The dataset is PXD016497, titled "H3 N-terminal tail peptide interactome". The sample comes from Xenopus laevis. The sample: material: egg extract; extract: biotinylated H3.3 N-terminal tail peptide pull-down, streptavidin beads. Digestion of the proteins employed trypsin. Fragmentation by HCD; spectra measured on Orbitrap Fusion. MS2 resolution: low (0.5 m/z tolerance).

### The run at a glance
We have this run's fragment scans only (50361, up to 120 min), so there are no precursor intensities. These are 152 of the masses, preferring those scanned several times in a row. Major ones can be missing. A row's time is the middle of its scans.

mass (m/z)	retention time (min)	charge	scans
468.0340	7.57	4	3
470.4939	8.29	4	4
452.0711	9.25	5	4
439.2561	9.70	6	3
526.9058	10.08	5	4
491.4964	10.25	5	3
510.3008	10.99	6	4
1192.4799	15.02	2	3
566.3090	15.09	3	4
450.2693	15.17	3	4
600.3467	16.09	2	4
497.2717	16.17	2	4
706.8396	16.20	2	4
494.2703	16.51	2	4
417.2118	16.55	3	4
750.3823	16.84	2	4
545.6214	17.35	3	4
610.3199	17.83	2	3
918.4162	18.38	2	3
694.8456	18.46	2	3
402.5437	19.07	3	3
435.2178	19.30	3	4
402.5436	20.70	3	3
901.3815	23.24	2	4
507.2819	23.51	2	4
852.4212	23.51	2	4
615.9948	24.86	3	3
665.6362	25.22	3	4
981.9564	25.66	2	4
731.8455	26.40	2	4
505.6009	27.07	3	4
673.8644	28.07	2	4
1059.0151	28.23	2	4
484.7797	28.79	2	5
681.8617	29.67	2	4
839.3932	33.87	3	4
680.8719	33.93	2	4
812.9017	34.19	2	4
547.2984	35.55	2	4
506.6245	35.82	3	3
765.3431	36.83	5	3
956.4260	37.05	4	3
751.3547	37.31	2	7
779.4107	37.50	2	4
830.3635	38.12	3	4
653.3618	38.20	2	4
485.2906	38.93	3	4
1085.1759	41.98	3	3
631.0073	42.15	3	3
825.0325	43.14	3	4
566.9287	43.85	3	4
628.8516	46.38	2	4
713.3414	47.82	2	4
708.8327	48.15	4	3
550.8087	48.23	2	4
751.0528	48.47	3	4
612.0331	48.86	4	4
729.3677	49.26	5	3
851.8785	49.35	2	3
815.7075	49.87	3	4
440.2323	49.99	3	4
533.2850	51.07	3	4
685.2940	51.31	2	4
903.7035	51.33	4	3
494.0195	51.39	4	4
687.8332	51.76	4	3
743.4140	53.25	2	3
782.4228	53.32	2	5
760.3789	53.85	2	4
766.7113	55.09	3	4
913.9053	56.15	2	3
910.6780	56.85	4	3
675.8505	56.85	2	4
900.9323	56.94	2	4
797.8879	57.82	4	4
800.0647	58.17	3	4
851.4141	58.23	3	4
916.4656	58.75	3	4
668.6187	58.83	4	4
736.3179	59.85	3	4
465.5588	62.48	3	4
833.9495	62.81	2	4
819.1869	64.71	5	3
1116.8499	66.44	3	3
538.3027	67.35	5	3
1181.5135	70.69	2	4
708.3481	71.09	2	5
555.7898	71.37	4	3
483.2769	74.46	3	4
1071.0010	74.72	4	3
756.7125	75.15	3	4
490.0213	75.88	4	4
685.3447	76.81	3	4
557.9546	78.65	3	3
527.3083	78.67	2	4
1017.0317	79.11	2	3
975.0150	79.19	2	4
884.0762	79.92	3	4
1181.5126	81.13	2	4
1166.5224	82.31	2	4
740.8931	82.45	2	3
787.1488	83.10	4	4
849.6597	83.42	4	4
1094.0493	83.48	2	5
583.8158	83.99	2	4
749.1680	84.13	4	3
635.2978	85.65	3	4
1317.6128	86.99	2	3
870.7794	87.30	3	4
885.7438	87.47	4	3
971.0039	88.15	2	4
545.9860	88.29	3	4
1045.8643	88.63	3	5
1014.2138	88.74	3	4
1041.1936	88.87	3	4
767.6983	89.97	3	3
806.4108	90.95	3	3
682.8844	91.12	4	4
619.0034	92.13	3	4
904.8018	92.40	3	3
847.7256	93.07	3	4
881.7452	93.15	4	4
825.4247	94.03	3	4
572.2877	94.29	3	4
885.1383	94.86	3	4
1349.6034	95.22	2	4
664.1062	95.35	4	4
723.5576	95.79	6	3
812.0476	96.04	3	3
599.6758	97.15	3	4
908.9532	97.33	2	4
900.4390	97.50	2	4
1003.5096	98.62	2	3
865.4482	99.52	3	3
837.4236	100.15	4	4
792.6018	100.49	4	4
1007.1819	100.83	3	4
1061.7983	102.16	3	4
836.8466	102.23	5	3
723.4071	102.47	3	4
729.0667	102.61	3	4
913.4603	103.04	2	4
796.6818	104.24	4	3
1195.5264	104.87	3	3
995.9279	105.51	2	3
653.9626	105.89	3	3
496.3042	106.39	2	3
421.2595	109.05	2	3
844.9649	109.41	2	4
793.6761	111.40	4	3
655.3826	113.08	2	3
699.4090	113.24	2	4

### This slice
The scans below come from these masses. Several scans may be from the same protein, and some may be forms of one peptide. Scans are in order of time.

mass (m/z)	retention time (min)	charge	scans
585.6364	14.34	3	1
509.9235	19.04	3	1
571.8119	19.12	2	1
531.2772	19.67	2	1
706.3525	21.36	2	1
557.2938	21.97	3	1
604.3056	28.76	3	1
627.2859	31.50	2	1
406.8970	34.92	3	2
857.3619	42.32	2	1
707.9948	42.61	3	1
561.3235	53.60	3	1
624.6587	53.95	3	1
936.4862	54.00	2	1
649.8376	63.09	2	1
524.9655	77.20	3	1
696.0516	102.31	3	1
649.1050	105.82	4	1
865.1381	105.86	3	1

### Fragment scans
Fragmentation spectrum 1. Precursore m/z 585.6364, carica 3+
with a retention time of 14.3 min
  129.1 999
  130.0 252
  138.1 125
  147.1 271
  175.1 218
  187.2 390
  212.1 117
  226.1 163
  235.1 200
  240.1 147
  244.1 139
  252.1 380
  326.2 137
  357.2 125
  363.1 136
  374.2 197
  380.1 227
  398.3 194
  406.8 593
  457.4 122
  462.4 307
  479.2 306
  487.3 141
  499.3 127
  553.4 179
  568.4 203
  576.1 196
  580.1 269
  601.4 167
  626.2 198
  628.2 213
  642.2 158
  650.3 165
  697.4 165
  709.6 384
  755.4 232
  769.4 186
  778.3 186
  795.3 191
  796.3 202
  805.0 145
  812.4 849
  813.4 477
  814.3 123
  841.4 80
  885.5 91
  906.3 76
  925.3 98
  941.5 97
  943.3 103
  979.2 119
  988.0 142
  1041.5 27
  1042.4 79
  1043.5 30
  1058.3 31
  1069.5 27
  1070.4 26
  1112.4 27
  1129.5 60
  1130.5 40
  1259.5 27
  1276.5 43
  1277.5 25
Fragment annotation: [(175.1, "y1"), (374.2, "y3"), (487.3, "y4"), (244.1, "y4++"), (601.4, "y5"), (812.4, "y7"), (406.8, "y7++"), (941.5, "y8"), (1129.5, "y10"), (1276.5, "y11"), (252.1, "b2"), (380.1, "b3"), (479.2, "b4"), (240.1, "b4++"), (626.2, "b5"), (943.3, "b8"), (755.4, "b13++"), (697.4, "y6-H2O"), (462.4, "y8-H2O++"), (1259.5, "y11-NH3"), (235.1, "b2-NH3"), (363.1, "b3-NH3"), (796.3, "b7-H2O"), (357.2, "y3-NH3 or b6++"), (813.4, "y7 isotope"), (1130.5, "y10 isotope"), (1277.5, "y11 isotope")]
Possible peptides:
1) NHQVFSTEPNNLKAR - 0.99
Source protein: Large ribosomal subunit protein eL28 (XELAEV_18035949mg, A0A974CGN8)

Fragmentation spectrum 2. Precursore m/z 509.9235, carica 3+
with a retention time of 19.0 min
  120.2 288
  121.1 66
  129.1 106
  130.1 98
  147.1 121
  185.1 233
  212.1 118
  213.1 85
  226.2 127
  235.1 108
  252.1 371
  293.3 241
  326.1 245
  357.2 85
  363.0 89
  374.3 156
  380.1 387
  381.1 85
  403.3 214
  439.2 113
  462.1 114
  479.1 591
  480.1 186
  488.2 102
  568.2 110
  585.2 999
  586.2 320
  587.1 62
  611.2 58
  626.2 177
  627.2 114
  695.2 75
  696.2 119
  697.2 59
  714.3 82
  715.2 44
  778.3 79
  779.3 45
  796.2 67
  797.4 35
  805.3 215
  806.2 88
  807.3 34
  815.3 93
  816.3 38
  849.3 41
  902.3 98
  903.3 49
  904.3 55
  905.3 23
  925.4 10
Compared with scan 1, this peptide measures about 227.14 Da lighter. Shared peaks include scan 1's b2, b3, b4 and b5. Shifted by that mass, divided by the ion's charge: that scan's y3 to 147.1 (y1 here), y5 to 374.3 (y3 here), y7 to 585.2 (y5 here), y7++ to 293.3 (y5++ here), y8 to 714.3 (y6 here).
Fragment annotation: [(147.1, "y1"), (374.3, "y3"), (488.2, "y4"), (585.2, "y5"), (293.3, "y5++"), (714.3, "y6"), (815.3, "y7"), (902.3, "y8"), (252.1, "b2"), (380.1, "b3"), (479.1, "b4"), (626.2, "b5"), (129.1, "y1-H2O"), (568.2, "y5-NH3"), (235.1, "b2-NH3"), (363.0, "b3-NH3"), (462.1, "b4-NH3"), (695.2, "b6-H2O"), (796.2, "b7-H2O"), (925.4, "b8-H2O"), (357.2, "b6++ or y3-NH3"), (696.2, "b6-NH3 or y6-H2O"), (381.1, "b3 isotope"), (480.1, "b4 isotope"), (586.2, "y5 isotope"), (715.2, "y6 isotope"), (816.3, "y7 isotope"), (903.3, "y8 isotope")]
Possible peptides:
1) NHQVFSTEPNNLK - 0.99
Source protein: Large ribosomal subunit protein eL28 (XELAEV_18035949mg, A0A974CGN8)

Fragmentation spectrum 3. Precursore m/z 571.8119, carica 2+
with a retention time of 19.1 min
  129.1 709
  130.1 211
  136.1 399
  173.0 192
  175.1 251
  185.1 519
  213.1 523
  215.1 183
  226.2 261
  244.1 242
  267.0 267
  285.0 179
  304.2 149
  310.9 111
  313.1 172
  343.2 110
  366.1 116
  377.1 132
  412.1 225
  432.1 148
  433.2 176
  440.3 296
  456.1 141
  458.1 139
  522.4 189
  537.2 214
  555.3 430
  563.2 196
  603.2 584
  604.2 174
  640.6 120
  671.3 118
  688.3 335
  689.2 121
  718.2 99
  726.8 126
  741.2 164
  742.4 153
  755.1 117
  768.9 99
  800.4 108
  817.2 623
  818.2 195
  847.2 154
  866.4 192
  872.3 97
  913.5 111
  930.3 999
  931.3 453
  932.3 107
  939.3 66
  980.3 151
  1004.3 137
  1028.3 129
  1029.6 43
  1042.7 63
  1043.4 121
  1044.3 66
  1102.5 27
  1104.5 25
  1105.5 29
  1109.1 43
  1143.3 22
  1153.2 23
Fragment annotation: [(175.1, "y1"), (304.2, "y2"), (432.1, "y3"), (688.3, "y5"), (817.2, "y6"), (930.3, "y7"), (1043.4, "y8"), (522.4, "y8++"), (213.1, "b2"), (671.3, "y5-NH3"), (185.1, "a2"), (689.2, "y5 isotope"), (818.2, "y6 isotope"), (931.3, "y7 isotope"), (1044.3, "y8 isotope")]
Possible peptides:
1) VLLEQQQER - 0.99
Source protein: Protein DDI1 homolog 2 (XELAEV_18037953mg, A0A974HAP6)

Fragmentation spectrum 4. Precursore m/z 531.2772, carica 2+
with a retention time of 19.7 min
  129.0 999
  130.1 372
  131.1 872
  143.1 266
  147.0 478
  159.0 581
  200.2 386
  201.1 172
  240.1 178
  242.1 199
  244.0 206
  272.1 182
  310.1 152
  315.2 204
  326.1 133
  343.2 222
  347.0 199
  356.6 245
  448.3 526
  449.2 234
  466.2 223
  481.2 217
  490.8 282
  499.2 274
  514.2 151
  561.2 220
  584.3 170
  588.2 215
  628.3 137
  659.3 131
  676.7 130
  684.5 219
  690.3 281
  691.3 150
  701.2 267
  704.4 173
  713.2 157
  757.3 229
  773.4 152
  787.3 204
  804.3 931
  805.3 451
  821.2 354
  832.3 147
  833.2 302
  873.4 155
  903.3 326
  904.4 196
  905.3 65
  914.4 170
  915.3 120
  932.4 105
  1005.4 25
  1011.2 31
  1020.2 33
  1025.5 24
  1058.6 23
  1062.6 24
Fragment annotation: [(147.0, "y1"), (347.0, "y3"), (561.2, "y5"), (690.3, "y6"), (804.3, "y7"), (903.3, "y8"), (159.0, "b2"), (129.0, "y1-H2O"), (787.3, "y7-NH3"), (131.1, "a2"), (691.3, "y6 isotope"), (805.3, "y7 isotope"), (904.4, "y8 isotope")]
Possible peptides:
1) SAVNELTAEK - 0.99
Source protein: DNA repair protein RAD50.L (rad50.L, A0A1L8GXM0)

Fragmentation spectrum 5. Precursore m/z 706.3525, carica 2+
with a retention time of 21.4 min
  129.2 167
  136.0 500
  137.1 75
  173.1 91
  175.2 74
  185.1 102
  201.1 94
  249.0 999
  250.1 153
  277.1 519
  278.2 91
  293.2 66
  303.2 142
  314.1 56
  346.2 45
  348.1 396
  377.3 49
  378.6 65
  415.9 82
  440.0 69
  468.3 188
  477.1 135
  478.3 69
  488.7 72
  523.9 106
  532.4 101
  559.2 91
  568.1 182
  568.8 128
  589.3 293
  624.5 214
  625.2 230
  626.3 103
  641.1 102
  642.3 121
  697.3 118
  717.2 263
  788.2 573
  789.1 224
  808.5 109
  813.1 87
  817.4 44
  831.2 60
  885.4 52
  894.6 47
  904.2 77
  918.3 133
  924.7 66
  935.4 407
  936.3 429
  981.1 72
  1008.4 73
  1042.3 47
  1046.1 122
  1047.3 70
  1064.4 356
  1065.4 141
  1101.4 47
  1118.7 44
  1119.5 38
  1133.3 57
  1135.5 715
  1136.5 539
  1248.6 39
Fragment annotation: [(303.2, "y2"), (532.4, "y4"), (589.3, "y5"), (717.2, "y6"), (788.2, "y7"), (935.4, "y8"), (468.3, "y8++"), (1064.4, "y9"), (1135.5, "y10"), (568.1, "y10++"), (277.1, "b2"), (348.1, "b3"), (477.1, "b4"), (129.2, "y1-H2O"), (918.3, "y8-NH3"), (559.2, "y10-H2O++"), (249.0, "a2"), (697.3, "parent-H2O++"), (789.1, "y7 isotope"), (1065.4, "y9 isotope"), (1136.5, "y10 isotope")]
Possible peptides:
1) YLAEFAQGNDRK - 0.99
Source protein: 14-3-3 protein epsilon (ywhae.S, O57468)

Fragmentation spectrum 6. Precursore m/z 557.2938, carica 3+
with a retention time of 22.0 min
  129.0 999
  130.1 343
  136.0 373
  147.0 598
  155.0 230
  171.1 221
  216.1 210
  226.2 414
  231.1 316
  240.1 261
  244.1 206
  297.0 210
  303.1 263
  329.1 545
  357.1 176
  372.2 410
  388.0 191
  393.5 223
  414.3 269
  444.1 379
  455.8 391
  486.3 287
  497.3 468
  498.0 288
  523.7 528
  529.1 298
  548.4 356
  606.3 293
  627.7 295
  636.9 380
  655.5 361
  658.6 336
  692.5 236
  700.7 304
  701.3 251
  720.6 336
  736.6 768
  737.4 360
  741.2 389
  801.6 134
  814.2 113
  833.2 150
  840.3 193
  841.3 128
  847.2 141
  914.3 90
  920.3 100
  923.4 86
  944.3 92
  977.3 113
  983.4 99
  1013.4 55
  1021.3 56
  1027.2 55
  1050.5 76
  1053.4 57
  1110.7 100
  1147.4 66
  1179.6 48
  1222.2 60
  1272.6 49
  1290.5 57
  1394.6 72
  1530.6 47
Fragment annotation: [(147.0, "y1"), (923.4, "y8"), (498.0, "y9++"), (1272.6, "y11"), (636.9, "y11++"), (700.7, "y12++"), (736.6, "y13++"), (523.7, "y14+++"), (1013.4, "b9"), (129.0, "y1-H2O"), (171.1, "a2"), (136.0, "Y immonium")]
Possible peptides:
1) TPAQYDAHELRGAIK - 0.99
Source protein: Annexin (anxa1.L, A0A8J0TTD3)

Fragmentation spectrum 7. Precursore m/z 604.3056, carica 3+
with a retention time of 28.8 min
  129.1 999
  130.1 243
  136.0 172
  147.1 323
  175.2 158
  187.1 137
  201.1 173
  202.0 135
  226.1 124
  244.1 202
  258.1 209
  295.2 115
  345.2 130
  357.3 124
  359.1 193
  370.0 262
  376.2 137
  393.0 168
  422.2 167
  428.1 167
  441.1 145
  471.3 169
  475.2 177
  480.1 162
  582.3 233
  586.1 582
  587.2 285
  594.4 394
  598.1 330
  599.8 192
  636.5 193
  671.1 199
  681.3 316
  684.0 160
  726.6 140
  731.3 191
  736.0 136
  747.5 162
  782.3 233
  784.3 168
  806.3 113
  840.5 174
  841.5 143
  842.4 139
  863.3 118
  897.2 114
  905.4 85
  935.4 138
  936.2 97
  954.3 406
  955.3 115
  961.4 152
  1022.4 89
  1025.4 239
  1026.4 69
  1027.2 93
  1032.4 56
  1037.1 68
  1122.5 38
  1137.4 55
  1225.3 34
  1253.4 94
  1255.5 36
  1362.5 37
Fragment annotation: [(147.1, "y1"), (422.2, "y3"), (594.4, "y5"), (681.3, "y6"), (782.3, "y7"), (954.3, "y9"), (1025.4, "y10"), (1253.4, "y12"), (244.1, "b2"), (357.3, "b3"), (784.3, "b7"), (129.1, "y1-H2O"), (258.1, "y2-NH3"), (226.1, "b2-H2O"), (1255.5, "b13-NH3"), (428.1, "b4 or b8++"), (599.8, "b12-NH3++ or b12-H2O++"), (955.3, "y9 isotope"), (1026.4, "y10 isotope")]
Possible peptides:
1) KDLAKDIAGDTSGDFQK picked at isotope +2 - 0.99
Source protein: Annexin (anxa1.L, A0A8J0TTD3)

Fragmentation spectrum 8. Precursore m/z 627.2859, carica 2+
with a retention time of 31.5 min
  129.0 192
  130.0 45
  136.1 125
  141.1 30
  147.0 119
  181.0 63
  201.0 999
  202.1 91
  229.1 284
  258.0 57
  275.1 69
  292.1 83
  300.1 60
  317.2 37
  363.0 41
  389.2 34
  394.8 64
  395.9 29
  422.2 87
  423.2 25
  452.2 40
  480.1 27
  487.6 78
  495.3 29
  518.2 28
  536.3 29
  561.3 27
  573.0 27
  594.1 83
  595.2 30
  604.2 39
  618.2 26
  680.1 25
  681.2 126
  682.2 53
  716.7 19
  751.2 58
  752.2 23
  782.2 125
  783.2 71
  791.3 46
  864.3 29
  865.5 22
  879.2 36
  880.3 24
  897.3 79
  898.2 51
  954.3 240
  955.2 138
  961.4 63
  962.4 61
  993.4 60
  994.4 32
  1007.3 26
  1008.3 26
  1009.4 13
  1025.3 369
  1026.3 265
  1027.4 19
Fragment annotation: [(147.0, "y1"), (275.1, "y2"), (422.2, "y3"), (594.1, "y5"), (681.2, "y6"), (782.2, "y7"), (897.3, "y8"), (954.3, "y9"), (1025.3, "y10"), (229.1, "b2"), (300.1, "b3"), (573.0, "b6"), (129.0, "y1-H2O"), (258.0, "y2-NH3"), (879.2, "y8-H2O"), (1007.3, "y10-H2O"), (1008.3, "y10-NH3"), (961.4, "b10-H2O"), (201.0, "a2"), (618.2, "parent-H2O++"), (423.2, "y3 isotope"), (595.2, "y5 isotope"), (682.2, "y6 isotope"), (783.2, "y7 isotope"), (898.2, "y8 isotope"), (955.2, "y9 isotope"), (1009.4, "y10-NH3 isotope"), (1026.3, "y10 isotope")]
Possible peptides:
1) DIAGDTSGDFQK - 0.99
Source protein: Annexin (anxa1.L, A0A8J0TTD3)

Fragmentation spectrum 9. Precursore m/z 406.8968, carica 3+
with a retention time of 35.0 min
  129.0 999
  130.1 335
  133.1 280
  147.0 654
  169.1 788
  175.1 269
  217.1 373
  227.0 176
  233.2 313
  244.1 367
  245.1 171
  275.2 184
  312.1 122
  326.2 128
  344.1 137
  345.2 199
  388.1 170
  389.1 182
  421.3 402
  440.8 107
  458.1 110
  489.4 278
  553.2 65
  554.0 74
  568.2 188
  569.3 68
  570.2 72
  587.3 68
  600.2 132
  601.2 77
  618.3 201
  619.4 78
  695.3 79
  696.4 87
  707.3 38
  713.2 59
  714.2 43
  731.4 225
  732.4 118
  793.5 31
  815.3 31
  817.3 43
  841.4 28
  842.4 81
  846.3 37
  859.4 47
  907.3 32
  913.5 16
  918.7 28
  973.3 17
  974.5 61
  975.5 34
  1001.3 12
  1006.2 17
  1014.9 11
Fragment annotation: [(147.0, "y1"), (275.2, "y2"), (388.1, "y3"), (489.4, "y4"), (618.3, "y5"), (731.4, "y6"), (859.4, "y7"), (974.5, "y8"), (553.2, "y9++"), (129.0, "y1-H2O"), (841.4, "y7-H2O"), (421.3, "y7-H2O++"), (227.0, "b2-H2O"), (217.1, "a2"), (619.4, "y5 isotope"), (732.4, "y6 isotope"), (975.5, "y8 isotope")]
Possible peptides:
1) LMDQLETLKK - 0.99
Source protein: Vacuolar protein sorting-associated protein VTA1 homolog (vta1.L, Q66IX6)

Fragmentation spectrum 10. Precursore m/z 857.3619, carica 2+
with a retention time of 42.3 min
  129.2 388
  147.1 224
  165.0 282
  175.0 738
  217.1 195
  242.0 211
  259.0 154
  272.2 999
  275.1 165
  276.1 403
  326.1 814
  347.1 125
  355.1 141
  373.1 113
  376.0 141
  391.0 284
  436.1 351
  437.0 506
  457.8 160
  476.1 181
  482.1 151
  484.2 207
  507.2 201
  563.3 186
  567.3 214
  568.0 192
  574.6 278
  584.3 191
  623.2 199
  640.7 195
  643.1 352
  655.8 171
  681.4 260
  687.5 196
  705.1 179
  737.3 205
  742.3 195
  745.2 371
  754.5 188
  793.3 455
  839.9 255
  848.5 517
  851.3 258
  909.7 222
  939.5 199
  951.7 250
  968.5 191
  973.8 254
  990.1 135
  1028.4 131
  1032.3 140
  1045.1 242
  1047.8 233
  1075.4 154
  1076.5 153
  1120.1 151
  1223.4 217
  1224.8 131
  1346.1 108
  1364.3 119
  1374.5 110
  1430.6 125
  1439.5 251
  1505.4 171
Fragment annotation: [(175.0, "y1"), (272.2, "y2"), (745.2, "y6"), (1075.4, "y9"), (276.1, "b2"), (391.0, "b3"), (259.0, "b2-NH3"), (373.1, "b3-H2O"), (848.5, "parent-H2O++")]
Possible peptides:
1) FQDTFNTDPNM[Oxidation]DPR - 0.90
Source protein: MGC83295 protein (nup205.S, Q642R6)

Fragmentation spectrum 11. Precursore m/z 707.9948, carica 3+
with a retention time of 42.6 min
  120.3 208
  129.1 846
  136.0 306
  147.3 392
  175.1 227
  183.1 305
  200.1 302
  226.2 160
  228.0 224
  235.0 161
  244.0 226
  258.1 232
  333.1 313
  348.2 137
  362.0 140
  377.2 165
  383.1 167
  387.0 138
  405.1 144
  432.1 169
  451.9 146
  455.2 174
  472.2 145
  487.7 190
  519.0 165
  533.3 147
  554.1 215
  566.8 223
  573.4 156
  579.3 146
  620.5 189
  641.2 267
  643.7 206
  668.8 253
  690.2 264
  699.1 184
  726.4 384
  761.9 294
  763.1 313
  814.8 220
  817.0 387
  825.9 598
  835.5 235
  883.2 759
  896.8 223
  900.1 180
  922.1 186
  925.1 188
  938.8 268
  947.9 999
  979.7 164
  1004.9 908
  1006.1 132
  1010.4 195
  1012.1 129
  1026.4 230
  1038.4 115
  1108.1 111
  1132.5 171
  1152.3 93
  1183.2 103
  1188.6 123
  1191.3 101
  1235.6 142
Fragment annotation: [(147.3, "y1"), (333.1, "y3"), (533.3, "y5"), (519.0, "y9++"), (554.1, "y10++"), (668.8, "y12++"), (726.4, "y13++"), (761.9, "y14++"), (825.9, "y15++"), (883.2, "y16++"), (947.9, "y17++"), (1004.9, "y18++"), (228.0, "b2"), (472.2, "b4"), (900.1, "b8"), (129.1, "y1-H2O"), (258.1, "y2-H2O"), (817.0, "y15-H2O++"), (455.2, "b4-NH3"), (200.1, "a2"), (136.0, "Y immonium")]
Possible peptides:
1) INEDQADNDARALYEAGEK - 0.99
Source protein: Annexin (anxa1.L, A0A8J0TTD3)

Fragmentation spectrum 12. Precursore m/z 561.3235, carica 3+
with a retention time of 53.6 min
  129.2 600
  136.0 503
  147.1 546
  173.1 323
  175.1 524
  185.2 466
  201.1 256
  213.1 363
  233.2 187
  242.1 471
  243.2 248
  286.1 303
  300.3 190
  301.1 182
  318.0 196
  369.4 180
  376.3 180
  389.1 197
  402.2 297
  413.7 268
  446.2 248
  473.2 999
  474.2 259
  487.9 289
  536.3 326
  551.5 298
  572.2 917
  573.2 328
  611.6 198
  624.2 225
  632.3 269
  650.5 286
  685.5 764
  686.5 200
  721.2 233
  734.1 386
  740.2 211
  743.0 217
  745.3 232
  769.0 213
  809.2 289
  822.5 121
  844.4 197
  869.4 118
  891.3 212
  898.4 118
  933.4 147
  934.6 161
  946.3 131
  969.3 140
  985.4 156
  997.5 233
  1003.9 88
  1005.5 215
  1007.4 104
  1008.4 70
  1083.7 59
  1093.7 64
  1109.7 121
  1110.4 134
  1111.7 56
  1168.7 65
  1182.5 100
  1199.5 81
Fragment annotation: [(175.1, "y1"), (402.2, "y3"), (473.2, "y4"), (572.2, "y5"), (685.5, "y6"), (985.4, "y9"), (1199.5, "y11"), (721.2, "y13++"), (242.1, "b2"), (997.5, "b9"), (1110.4, "b10"), (286.1, "y2-NH3"), (632.3, "b12-NH3++ or b12-H2O++"), (474.2, "y4 isotope"), (573.2, "y5 isotope"), (686.5, "y6 isotope")]
Possible peptides:
1) LQLKDVNGELVAVQR - 0.99
Source protein: DNA repair protein RAD50.L (rad50.L, A0A1L8GXM0)

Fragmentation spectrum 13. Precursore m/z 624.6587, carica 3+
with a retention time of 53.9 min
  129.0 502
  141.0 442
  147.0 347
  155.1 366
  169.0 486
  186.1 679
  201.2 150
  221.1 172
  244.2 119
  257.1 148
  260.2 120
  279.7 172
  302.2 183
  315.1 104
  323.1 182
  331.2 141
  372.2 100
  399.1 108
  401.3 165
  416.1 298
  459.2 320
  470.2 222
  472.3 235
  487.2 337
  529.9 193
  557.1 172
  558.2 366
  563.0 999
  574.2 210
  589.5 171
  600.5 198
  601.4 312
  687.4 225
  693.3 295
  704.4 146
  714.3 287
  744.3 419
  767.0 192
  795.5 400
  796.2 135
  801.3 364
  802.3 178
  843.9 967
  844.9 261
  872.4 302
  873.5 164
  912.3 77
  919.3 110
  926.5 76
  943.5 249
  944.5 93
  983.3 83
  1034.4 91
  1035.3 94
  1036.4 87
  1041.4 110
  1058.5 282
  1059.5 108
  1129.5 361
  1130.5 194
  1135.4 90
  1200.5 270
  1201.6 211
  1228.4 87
Fragment annotation: [(147.0, "y1"), (260.2, "y2"), (331.2, "y3"), (459.2, "y4"), (574.2, "y5"), (687.4, "y6"), (801.3, "y7"), (401.3, "y7++"), (872.4, "y8"), (943.5, "y9"), (472.3, "y9++"), (315.1, "y9+++"), (1058.5, "y10"), (529.9, "y10++"), (1129.5, "y11"), (1200.5, "y12"), (693.3, "y14++"), (767.0, "y15++"), (795.5, "y16++"), (843.9, "y17++"), (563.0, "y17+++"), (186.1, "b2"), (487.2, "b5"), (244.2, "b5++"), (129.0, "y1-H2O"), (926.5, "y9-NH3"), (1041.4, "y10-NH3"), (169.0, "b2-NH3"), (323.1, "b4-NH3"), (470.2, "b5-NH3"), (912.3, "b10-NH3"), (983.3, "b11-NH3"), (802.3, "y7 isotope"), (873.5, "y8 isotope"), (944.5, "y9 isotope"), (1059.5, "y10 isotope"), (1130.5, "y11 isotope"), (1201.6, "y12 isotope")]
Possible peptides:
1) ANPGFNAAADAANLDKAIK - 0.99
Source protein: Annexin (anxa1.L, A0A8J0TTD3)

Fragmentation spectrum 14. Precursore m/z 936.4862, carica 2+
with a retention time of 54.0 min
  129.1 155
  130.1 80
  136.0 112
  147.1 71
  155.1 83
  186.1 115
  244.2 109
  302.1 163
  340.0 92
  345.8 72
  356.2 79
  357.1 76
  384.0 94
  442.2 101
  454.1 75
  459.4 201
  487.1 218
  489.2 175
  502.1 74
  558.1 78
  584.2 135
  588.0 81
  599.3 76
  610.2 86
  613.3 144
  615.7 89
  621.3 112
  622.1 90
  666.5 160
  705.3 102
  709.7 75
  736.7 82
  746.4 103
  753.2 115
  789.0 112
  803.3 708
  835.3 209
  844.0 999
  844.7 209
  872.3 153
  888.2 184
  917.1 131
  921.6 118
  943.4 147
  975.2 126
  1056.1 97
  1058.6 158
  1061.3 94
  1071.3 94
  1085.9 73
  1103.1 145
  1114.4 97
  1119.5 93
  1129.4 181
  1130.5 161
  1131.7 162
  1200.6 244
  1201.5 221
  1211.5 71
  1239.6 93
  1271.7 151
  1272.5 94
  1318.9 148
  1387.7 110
The same neutral mass as scan 13, in a different charge state and at about the same time. The peaks in common include that scan's y1, y4, y8, y9, y10, y11, y12 and y17++.
Fragment annotation: [(147.1, "y1"), (459.4, "y4"), (872.3, "y8"), (943.4, "y9"), (1058.6, "y10"), (1129.4, "y11"), (1200.6, "y12"), (1271.7, "y13"), (844.0, "y17++"), (186.1, "b2"), (340.0, "b4"), (487.1, "b5"), (1071.3, "b12"), (129.1, "y1-H2O"), (442.2, "y4-NH3"), (584.2, "b6-NH3"), (1130.5, "y11 isotope"), (1201.5, "y12 isotope"), (1272.5, "y13 isotope")]
Possible peptides:
1) ANPGFNAAADAANLDKAIK - 0.99
Source protein: Annexin (anxa1.L, A0A8J0TTD3)

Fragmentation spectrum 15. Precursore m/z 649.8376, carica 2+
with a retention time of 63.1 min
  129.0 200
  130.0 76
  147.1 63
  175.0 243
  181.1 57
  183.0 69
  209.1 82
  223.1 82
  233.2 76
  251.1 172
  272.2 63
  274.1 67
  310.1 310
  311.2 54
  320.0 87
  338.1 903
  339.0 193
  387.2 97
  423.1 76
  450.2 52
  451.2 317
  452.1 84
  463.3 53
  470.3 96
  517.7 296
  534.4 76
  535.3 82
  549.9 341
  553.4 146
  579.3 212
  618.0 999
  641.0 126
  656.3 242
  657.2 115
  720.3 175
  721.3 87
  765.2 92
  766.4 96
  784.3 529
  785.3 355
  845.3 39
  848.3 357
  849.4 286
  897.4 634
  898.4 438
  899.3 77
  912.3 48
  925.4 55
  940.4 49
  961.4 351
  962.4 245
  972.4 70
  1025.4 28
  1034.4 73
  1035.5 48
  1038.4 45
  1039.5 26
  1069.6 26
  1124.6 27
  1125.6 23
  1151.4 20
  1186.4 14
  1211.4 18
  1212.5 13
Fragment annotation: [(175.0, "y1"), (274.1, "y2"), (387.2, "y3"), (534.4, "y4"), (720.3, "y5"), (848.3, "y6"), (961.4, "y7"), (549.9, "y8++"), (130.0, "b1"), (338.1, "b3"), (451.2, "b4"), (579.3, "b5"), (765.2, "b6"), (912.3, "b7"), (1025.4, "b8"), (1124.6, "b9"), (183.0, "b2-H2O"), (320.0, "b3-H2O"), (310.1, "a3"), (423.1, "a4"), (641.0, "parent-H2O++"), (452.1, "b4 isotope"), (721.3, "y5 isotope"), (962.4, "y7 isotope"), (1125.6, "b9 isotope")]
Possible peptides:
1) [Acetyl]-SAHLQWM[Oxidation]IVR - 0.99
Source protein: Large ribosomal subunit protein eL28 (XELAEV_18035949mg, A0A974CGN8)

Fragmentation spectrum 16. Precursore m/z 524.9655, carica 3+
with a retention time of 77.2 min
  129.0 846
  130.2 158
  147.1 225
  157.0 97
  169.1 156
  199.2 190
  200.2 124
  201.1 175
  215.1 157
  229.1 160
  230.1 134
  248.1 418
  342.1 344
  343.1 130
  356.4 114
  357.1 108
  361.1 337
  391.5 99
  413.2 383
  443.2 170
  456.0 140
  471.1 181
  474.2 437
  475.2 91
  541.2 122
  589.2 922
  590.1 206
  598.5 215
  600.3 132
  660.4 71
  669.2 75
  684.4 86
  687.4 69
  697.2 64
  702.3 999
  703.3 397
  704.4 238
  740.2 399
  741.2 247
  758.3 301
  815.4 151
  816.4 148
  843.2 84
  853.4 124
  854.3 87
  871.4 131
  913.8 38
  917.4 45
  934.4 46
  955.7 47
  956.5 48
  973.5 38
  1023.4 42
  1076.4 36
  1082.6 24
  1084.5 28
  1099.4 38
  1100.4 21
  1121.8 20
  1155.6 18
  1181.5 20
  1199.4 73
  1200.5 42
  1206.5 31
Fragment annotation: [(147.1, "y1"), (248.1, "y2"), (361.1, "y3"), (474.2, "y4"), (589.2, "y5"), (702.3, "y6"), (815.4, "y7"), (973.5, "y9"), (687.4, "y13++"), (471.1, "b5"), (758.3, "b8"), (871.4, "b9"), (1099.4, "b11"), (684.4, "y6-H2O"), (1084.5, "y10-H2O"), (853.4, "b9-H2O"), (541.2, "b11-H2O++"), (229.1, "a3"), (443.2, "a5"), (129.0, "y1-H2O or b3++"), (600.3, "b6 or y11-H2O++"), (475.2, "y4 isotope"), (590.1, "y5 isotope"), (703.3, "y6 isotope"), (854.3, "b9-H2O isotope"), (1100.4, "b11 isotope")]
Possible peptides:
1) AKGVDEGTIIDILTK - 0.99
Source protein: Annexin (anxa1.L, A0A8J0TTD3)

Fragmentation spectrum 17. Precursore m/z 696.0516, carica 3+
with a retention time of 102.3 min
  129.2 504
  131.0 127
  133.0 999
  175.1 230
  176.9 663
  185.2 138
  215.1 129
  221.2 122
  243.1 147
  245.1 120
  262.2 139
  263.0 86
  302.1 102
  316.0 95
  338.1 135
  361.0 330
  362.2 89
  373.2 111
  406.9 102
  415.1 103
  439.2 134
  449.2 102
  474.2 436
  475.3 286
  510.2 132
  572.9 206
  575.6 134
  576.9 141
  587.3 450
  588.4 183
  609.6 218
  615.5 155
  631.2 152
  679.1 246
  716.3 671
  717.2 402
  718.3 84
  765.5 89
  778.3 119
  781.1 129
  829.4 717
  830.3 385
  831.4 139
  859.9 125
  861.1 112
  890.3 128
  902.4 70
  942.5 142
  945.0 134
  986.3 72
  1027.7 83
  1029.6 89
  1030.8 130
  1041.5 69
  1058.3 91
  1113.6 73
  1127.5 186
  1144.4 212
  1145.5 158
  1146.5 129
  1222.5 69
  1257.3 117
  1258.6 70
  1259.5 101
Fragment annotation: [(175.1, "y1"), (262.2, "y2"), (361.0, "y3"), (474.2, "y4"), (587.3, "y5"), (716.3, "y6"), (829.4, "y7"), (415.1, "y7++"), (1029.6, "y9"), (129.2, "b2"), (1144.4, "b12"), (1257.3, "b13"), (245.1, "y2-NH3"), (572.9, "y10++ or b12++"), (942.5, "y8 or b10"), (362.2, "y3 isotope"), (588.4, "y5 isotope"), (717.2, "y6 isotope"), (1145.5, "b12 isotope")]
Possible peptides:
1) GAIKGLGTDEDSLIEILVSR - 0.99
Source protein: a variant or close relative of Annexin (anxa1.L, A0A8J0TTD3)

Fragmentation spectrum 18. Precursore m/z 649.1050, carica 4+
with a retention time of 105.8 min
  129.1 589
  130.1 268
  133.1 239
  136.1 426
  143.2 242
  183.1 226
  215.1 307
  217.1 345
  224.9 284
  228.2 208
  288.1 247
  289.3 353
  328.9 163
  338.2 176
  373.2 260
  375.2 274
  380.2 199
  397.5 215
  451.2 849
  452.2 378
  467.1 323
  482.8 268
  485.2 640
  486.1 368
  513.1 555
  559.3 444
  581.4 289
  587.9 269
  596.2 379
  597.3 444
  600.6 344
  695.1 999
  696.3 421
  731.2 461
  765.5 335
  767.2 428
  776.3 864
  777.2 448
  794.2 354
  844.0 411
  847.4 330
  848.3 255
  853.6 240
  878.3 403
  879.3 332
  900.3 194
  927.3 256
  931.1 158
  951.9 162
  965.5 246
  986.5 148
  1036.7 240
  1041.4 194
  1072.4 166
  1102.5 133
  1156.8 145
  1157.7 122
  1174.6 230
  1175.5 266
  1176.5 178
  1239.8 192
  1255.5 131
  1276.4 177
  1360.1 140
Fragment annotation: [(288.1, "y2"), (731.2, "y6"), (878.3, "y7"), (1174.6, "y10"), (587.9, "y10++"), (844.0, "y15++"), (900.3, "y16++"), (600.6, "y16+++"), (224.9, "b2"), (338.2, "b3"), (467.1, "b4"), (695.1, "b6"), (397.5, "b7++"), (482.8, "b9++"), (776.3, "b7-H2O"), (596.2, "b5 or b11++"), (794.2, "b7 or b15++"), (696.3, "b6 isotope"), (777.2, "b7-H2O isotope")]
Possible peptides:
1) SHLEEVVLGLLKTPAQFDAQELR - 0.99
Source protein: a variant or close relative of Annexin (anxa1.L, A0A8J0TTD3)

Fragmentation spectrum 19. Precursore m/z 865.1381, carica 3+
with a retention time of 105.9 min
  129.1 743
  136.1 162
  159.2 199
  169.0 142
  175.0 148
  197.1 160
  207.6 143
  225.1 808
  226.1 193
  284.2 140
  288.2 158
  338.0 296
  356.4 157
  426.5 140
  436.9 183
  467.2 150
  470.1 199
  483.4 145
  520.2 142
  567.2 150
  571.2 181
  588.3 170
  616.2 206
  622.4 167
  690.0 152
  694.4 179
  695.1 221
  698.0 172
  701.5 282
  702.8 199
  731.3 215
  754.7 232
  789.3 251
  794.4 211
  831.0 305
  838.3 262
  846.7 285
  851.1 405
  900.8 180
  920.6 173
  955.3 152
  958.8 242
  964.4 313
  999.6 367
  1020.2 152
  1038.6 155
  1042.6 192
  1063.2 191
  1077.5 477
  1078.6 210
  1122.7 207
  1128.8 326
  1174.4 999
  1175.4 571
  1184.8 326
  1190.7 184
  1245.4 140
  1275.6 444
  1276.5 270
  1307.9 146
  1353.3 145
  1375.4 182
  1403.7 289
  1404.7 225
Same neutral mass as scan 18, in a different charge state and at about the same time. Shared peaks include scan 18's b2, b3, b4, b6, y2, y6, y10 and y16++.
Fragment annotation: [(175.0, "y1"), (288.2, "y2"), (616.2, "y5"), (731.3, "y6"), (1174.4, "y10"), (1275.6, "y11"), (1403.7, "y12"), (702.8, "y12++"), (900.8, "y16++"), (999.6, "y18++"), (1128.8, "y20++"), (1184.8, "y21++"), (225.1, "b2"), (338.0, "b3"), (467.2, "b4"), (695.1, "b6"), (964.4, "b9"), (1190.7, "b11"), (701.5, "b13-H2O++"), (197.1, "a2"), (794.4, "b7 or b15++"), (1077.5, "y9 or b10"), (1175.4, "y10 isotope"), (1276.5, "y11 isotope"), (1404.7, "y12 isotope")]
Possible peptides:
1) SHLEEVVLGLLKTPAQFDAQELR - 0.99
Source protein: a variant or close relative of Annexin (anxa1.L, A0A8J0TTD3)

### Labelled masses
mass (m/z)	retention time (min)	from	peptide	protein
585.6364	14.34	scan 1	NHQVFSTEPNNLKAR	Large ribosomal subunit protein eL28 (A0A974CGN8)
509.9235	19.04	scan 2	NHQVFSTEPNNLK	Large ribosomal subunit protein eL28 (A0A974CGN8)
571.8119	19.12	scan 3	VLLEQQQER	Protein DDI1 homolog 2 (A0A974HAP6)
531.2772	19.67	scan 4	SAVNELTAEK	rad50.L
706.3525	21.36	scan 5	YLAEFAQGNDRK	ywhae.S
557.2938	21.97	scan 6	TPAQYDAHELRGAIK	anxa1.L
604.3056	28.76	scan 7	KDLAKDIAGDTSGDFQK picked at isotope +2	anxa1.L
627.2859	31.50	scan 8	DIAGDTSGDFQK	anxa1.L
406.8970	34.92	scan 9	LMDQLETLKK	vta1.L
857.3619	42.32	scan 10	FQDTFNTDPNM[Oxidation]DPR	nup205.S
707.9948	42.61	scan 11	INEDQADNDARALYEAGEK	anxa1.L
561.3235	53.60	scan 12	LQLKDVNGELVAVQR	rad50.L
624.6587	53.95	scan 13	ANPGFNAAADAANLDKAIK	anxa1.L
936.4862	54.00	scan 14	ANPGFNAAADAANLDKAIK	anxa1.L
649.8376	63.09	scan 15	[Acetyl]-SAHLQWM[Oxidation]IVR	Large ribosomal subunit protein eL28 (A0A974CGN8)
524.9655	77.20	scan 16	AKGVDEGTIIDILTK	anxa1.L
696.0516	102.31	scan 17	GAIKGLGTDEDSLIEILVSR	a variant or close relative of anxa1.L
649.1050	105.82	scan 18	SHLEEVVLGLLKTPAQFDAQELR	a variant or close relative of anxa1.L
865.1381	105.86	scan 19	SHLEEVVLGLLKTPAQFDAQELR	a variant or close relative of anxa1.L

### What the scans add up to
- Scans 1, 2 and 15: 3 peptides of Large ribosomal subunit protein eL28 (XELAEV_18035949mg, A0A974CGN8). These scans cover residues 34-43 and 53-67 of its 169 residues.
- Scans 4 and 12: 2 peptides of DNA repair protein RAD50.L (rad50.L, A0A1L8GXM0). These scans cover residues 84-98 and 865-874 of its 1312 residues.
- Scans 6, 7, 8, 11, 13, 14, 16, 17, 18 and 19: 8 peptides of Annexin (anxa1.L, A0A8J0TTD3) or of its close relatives.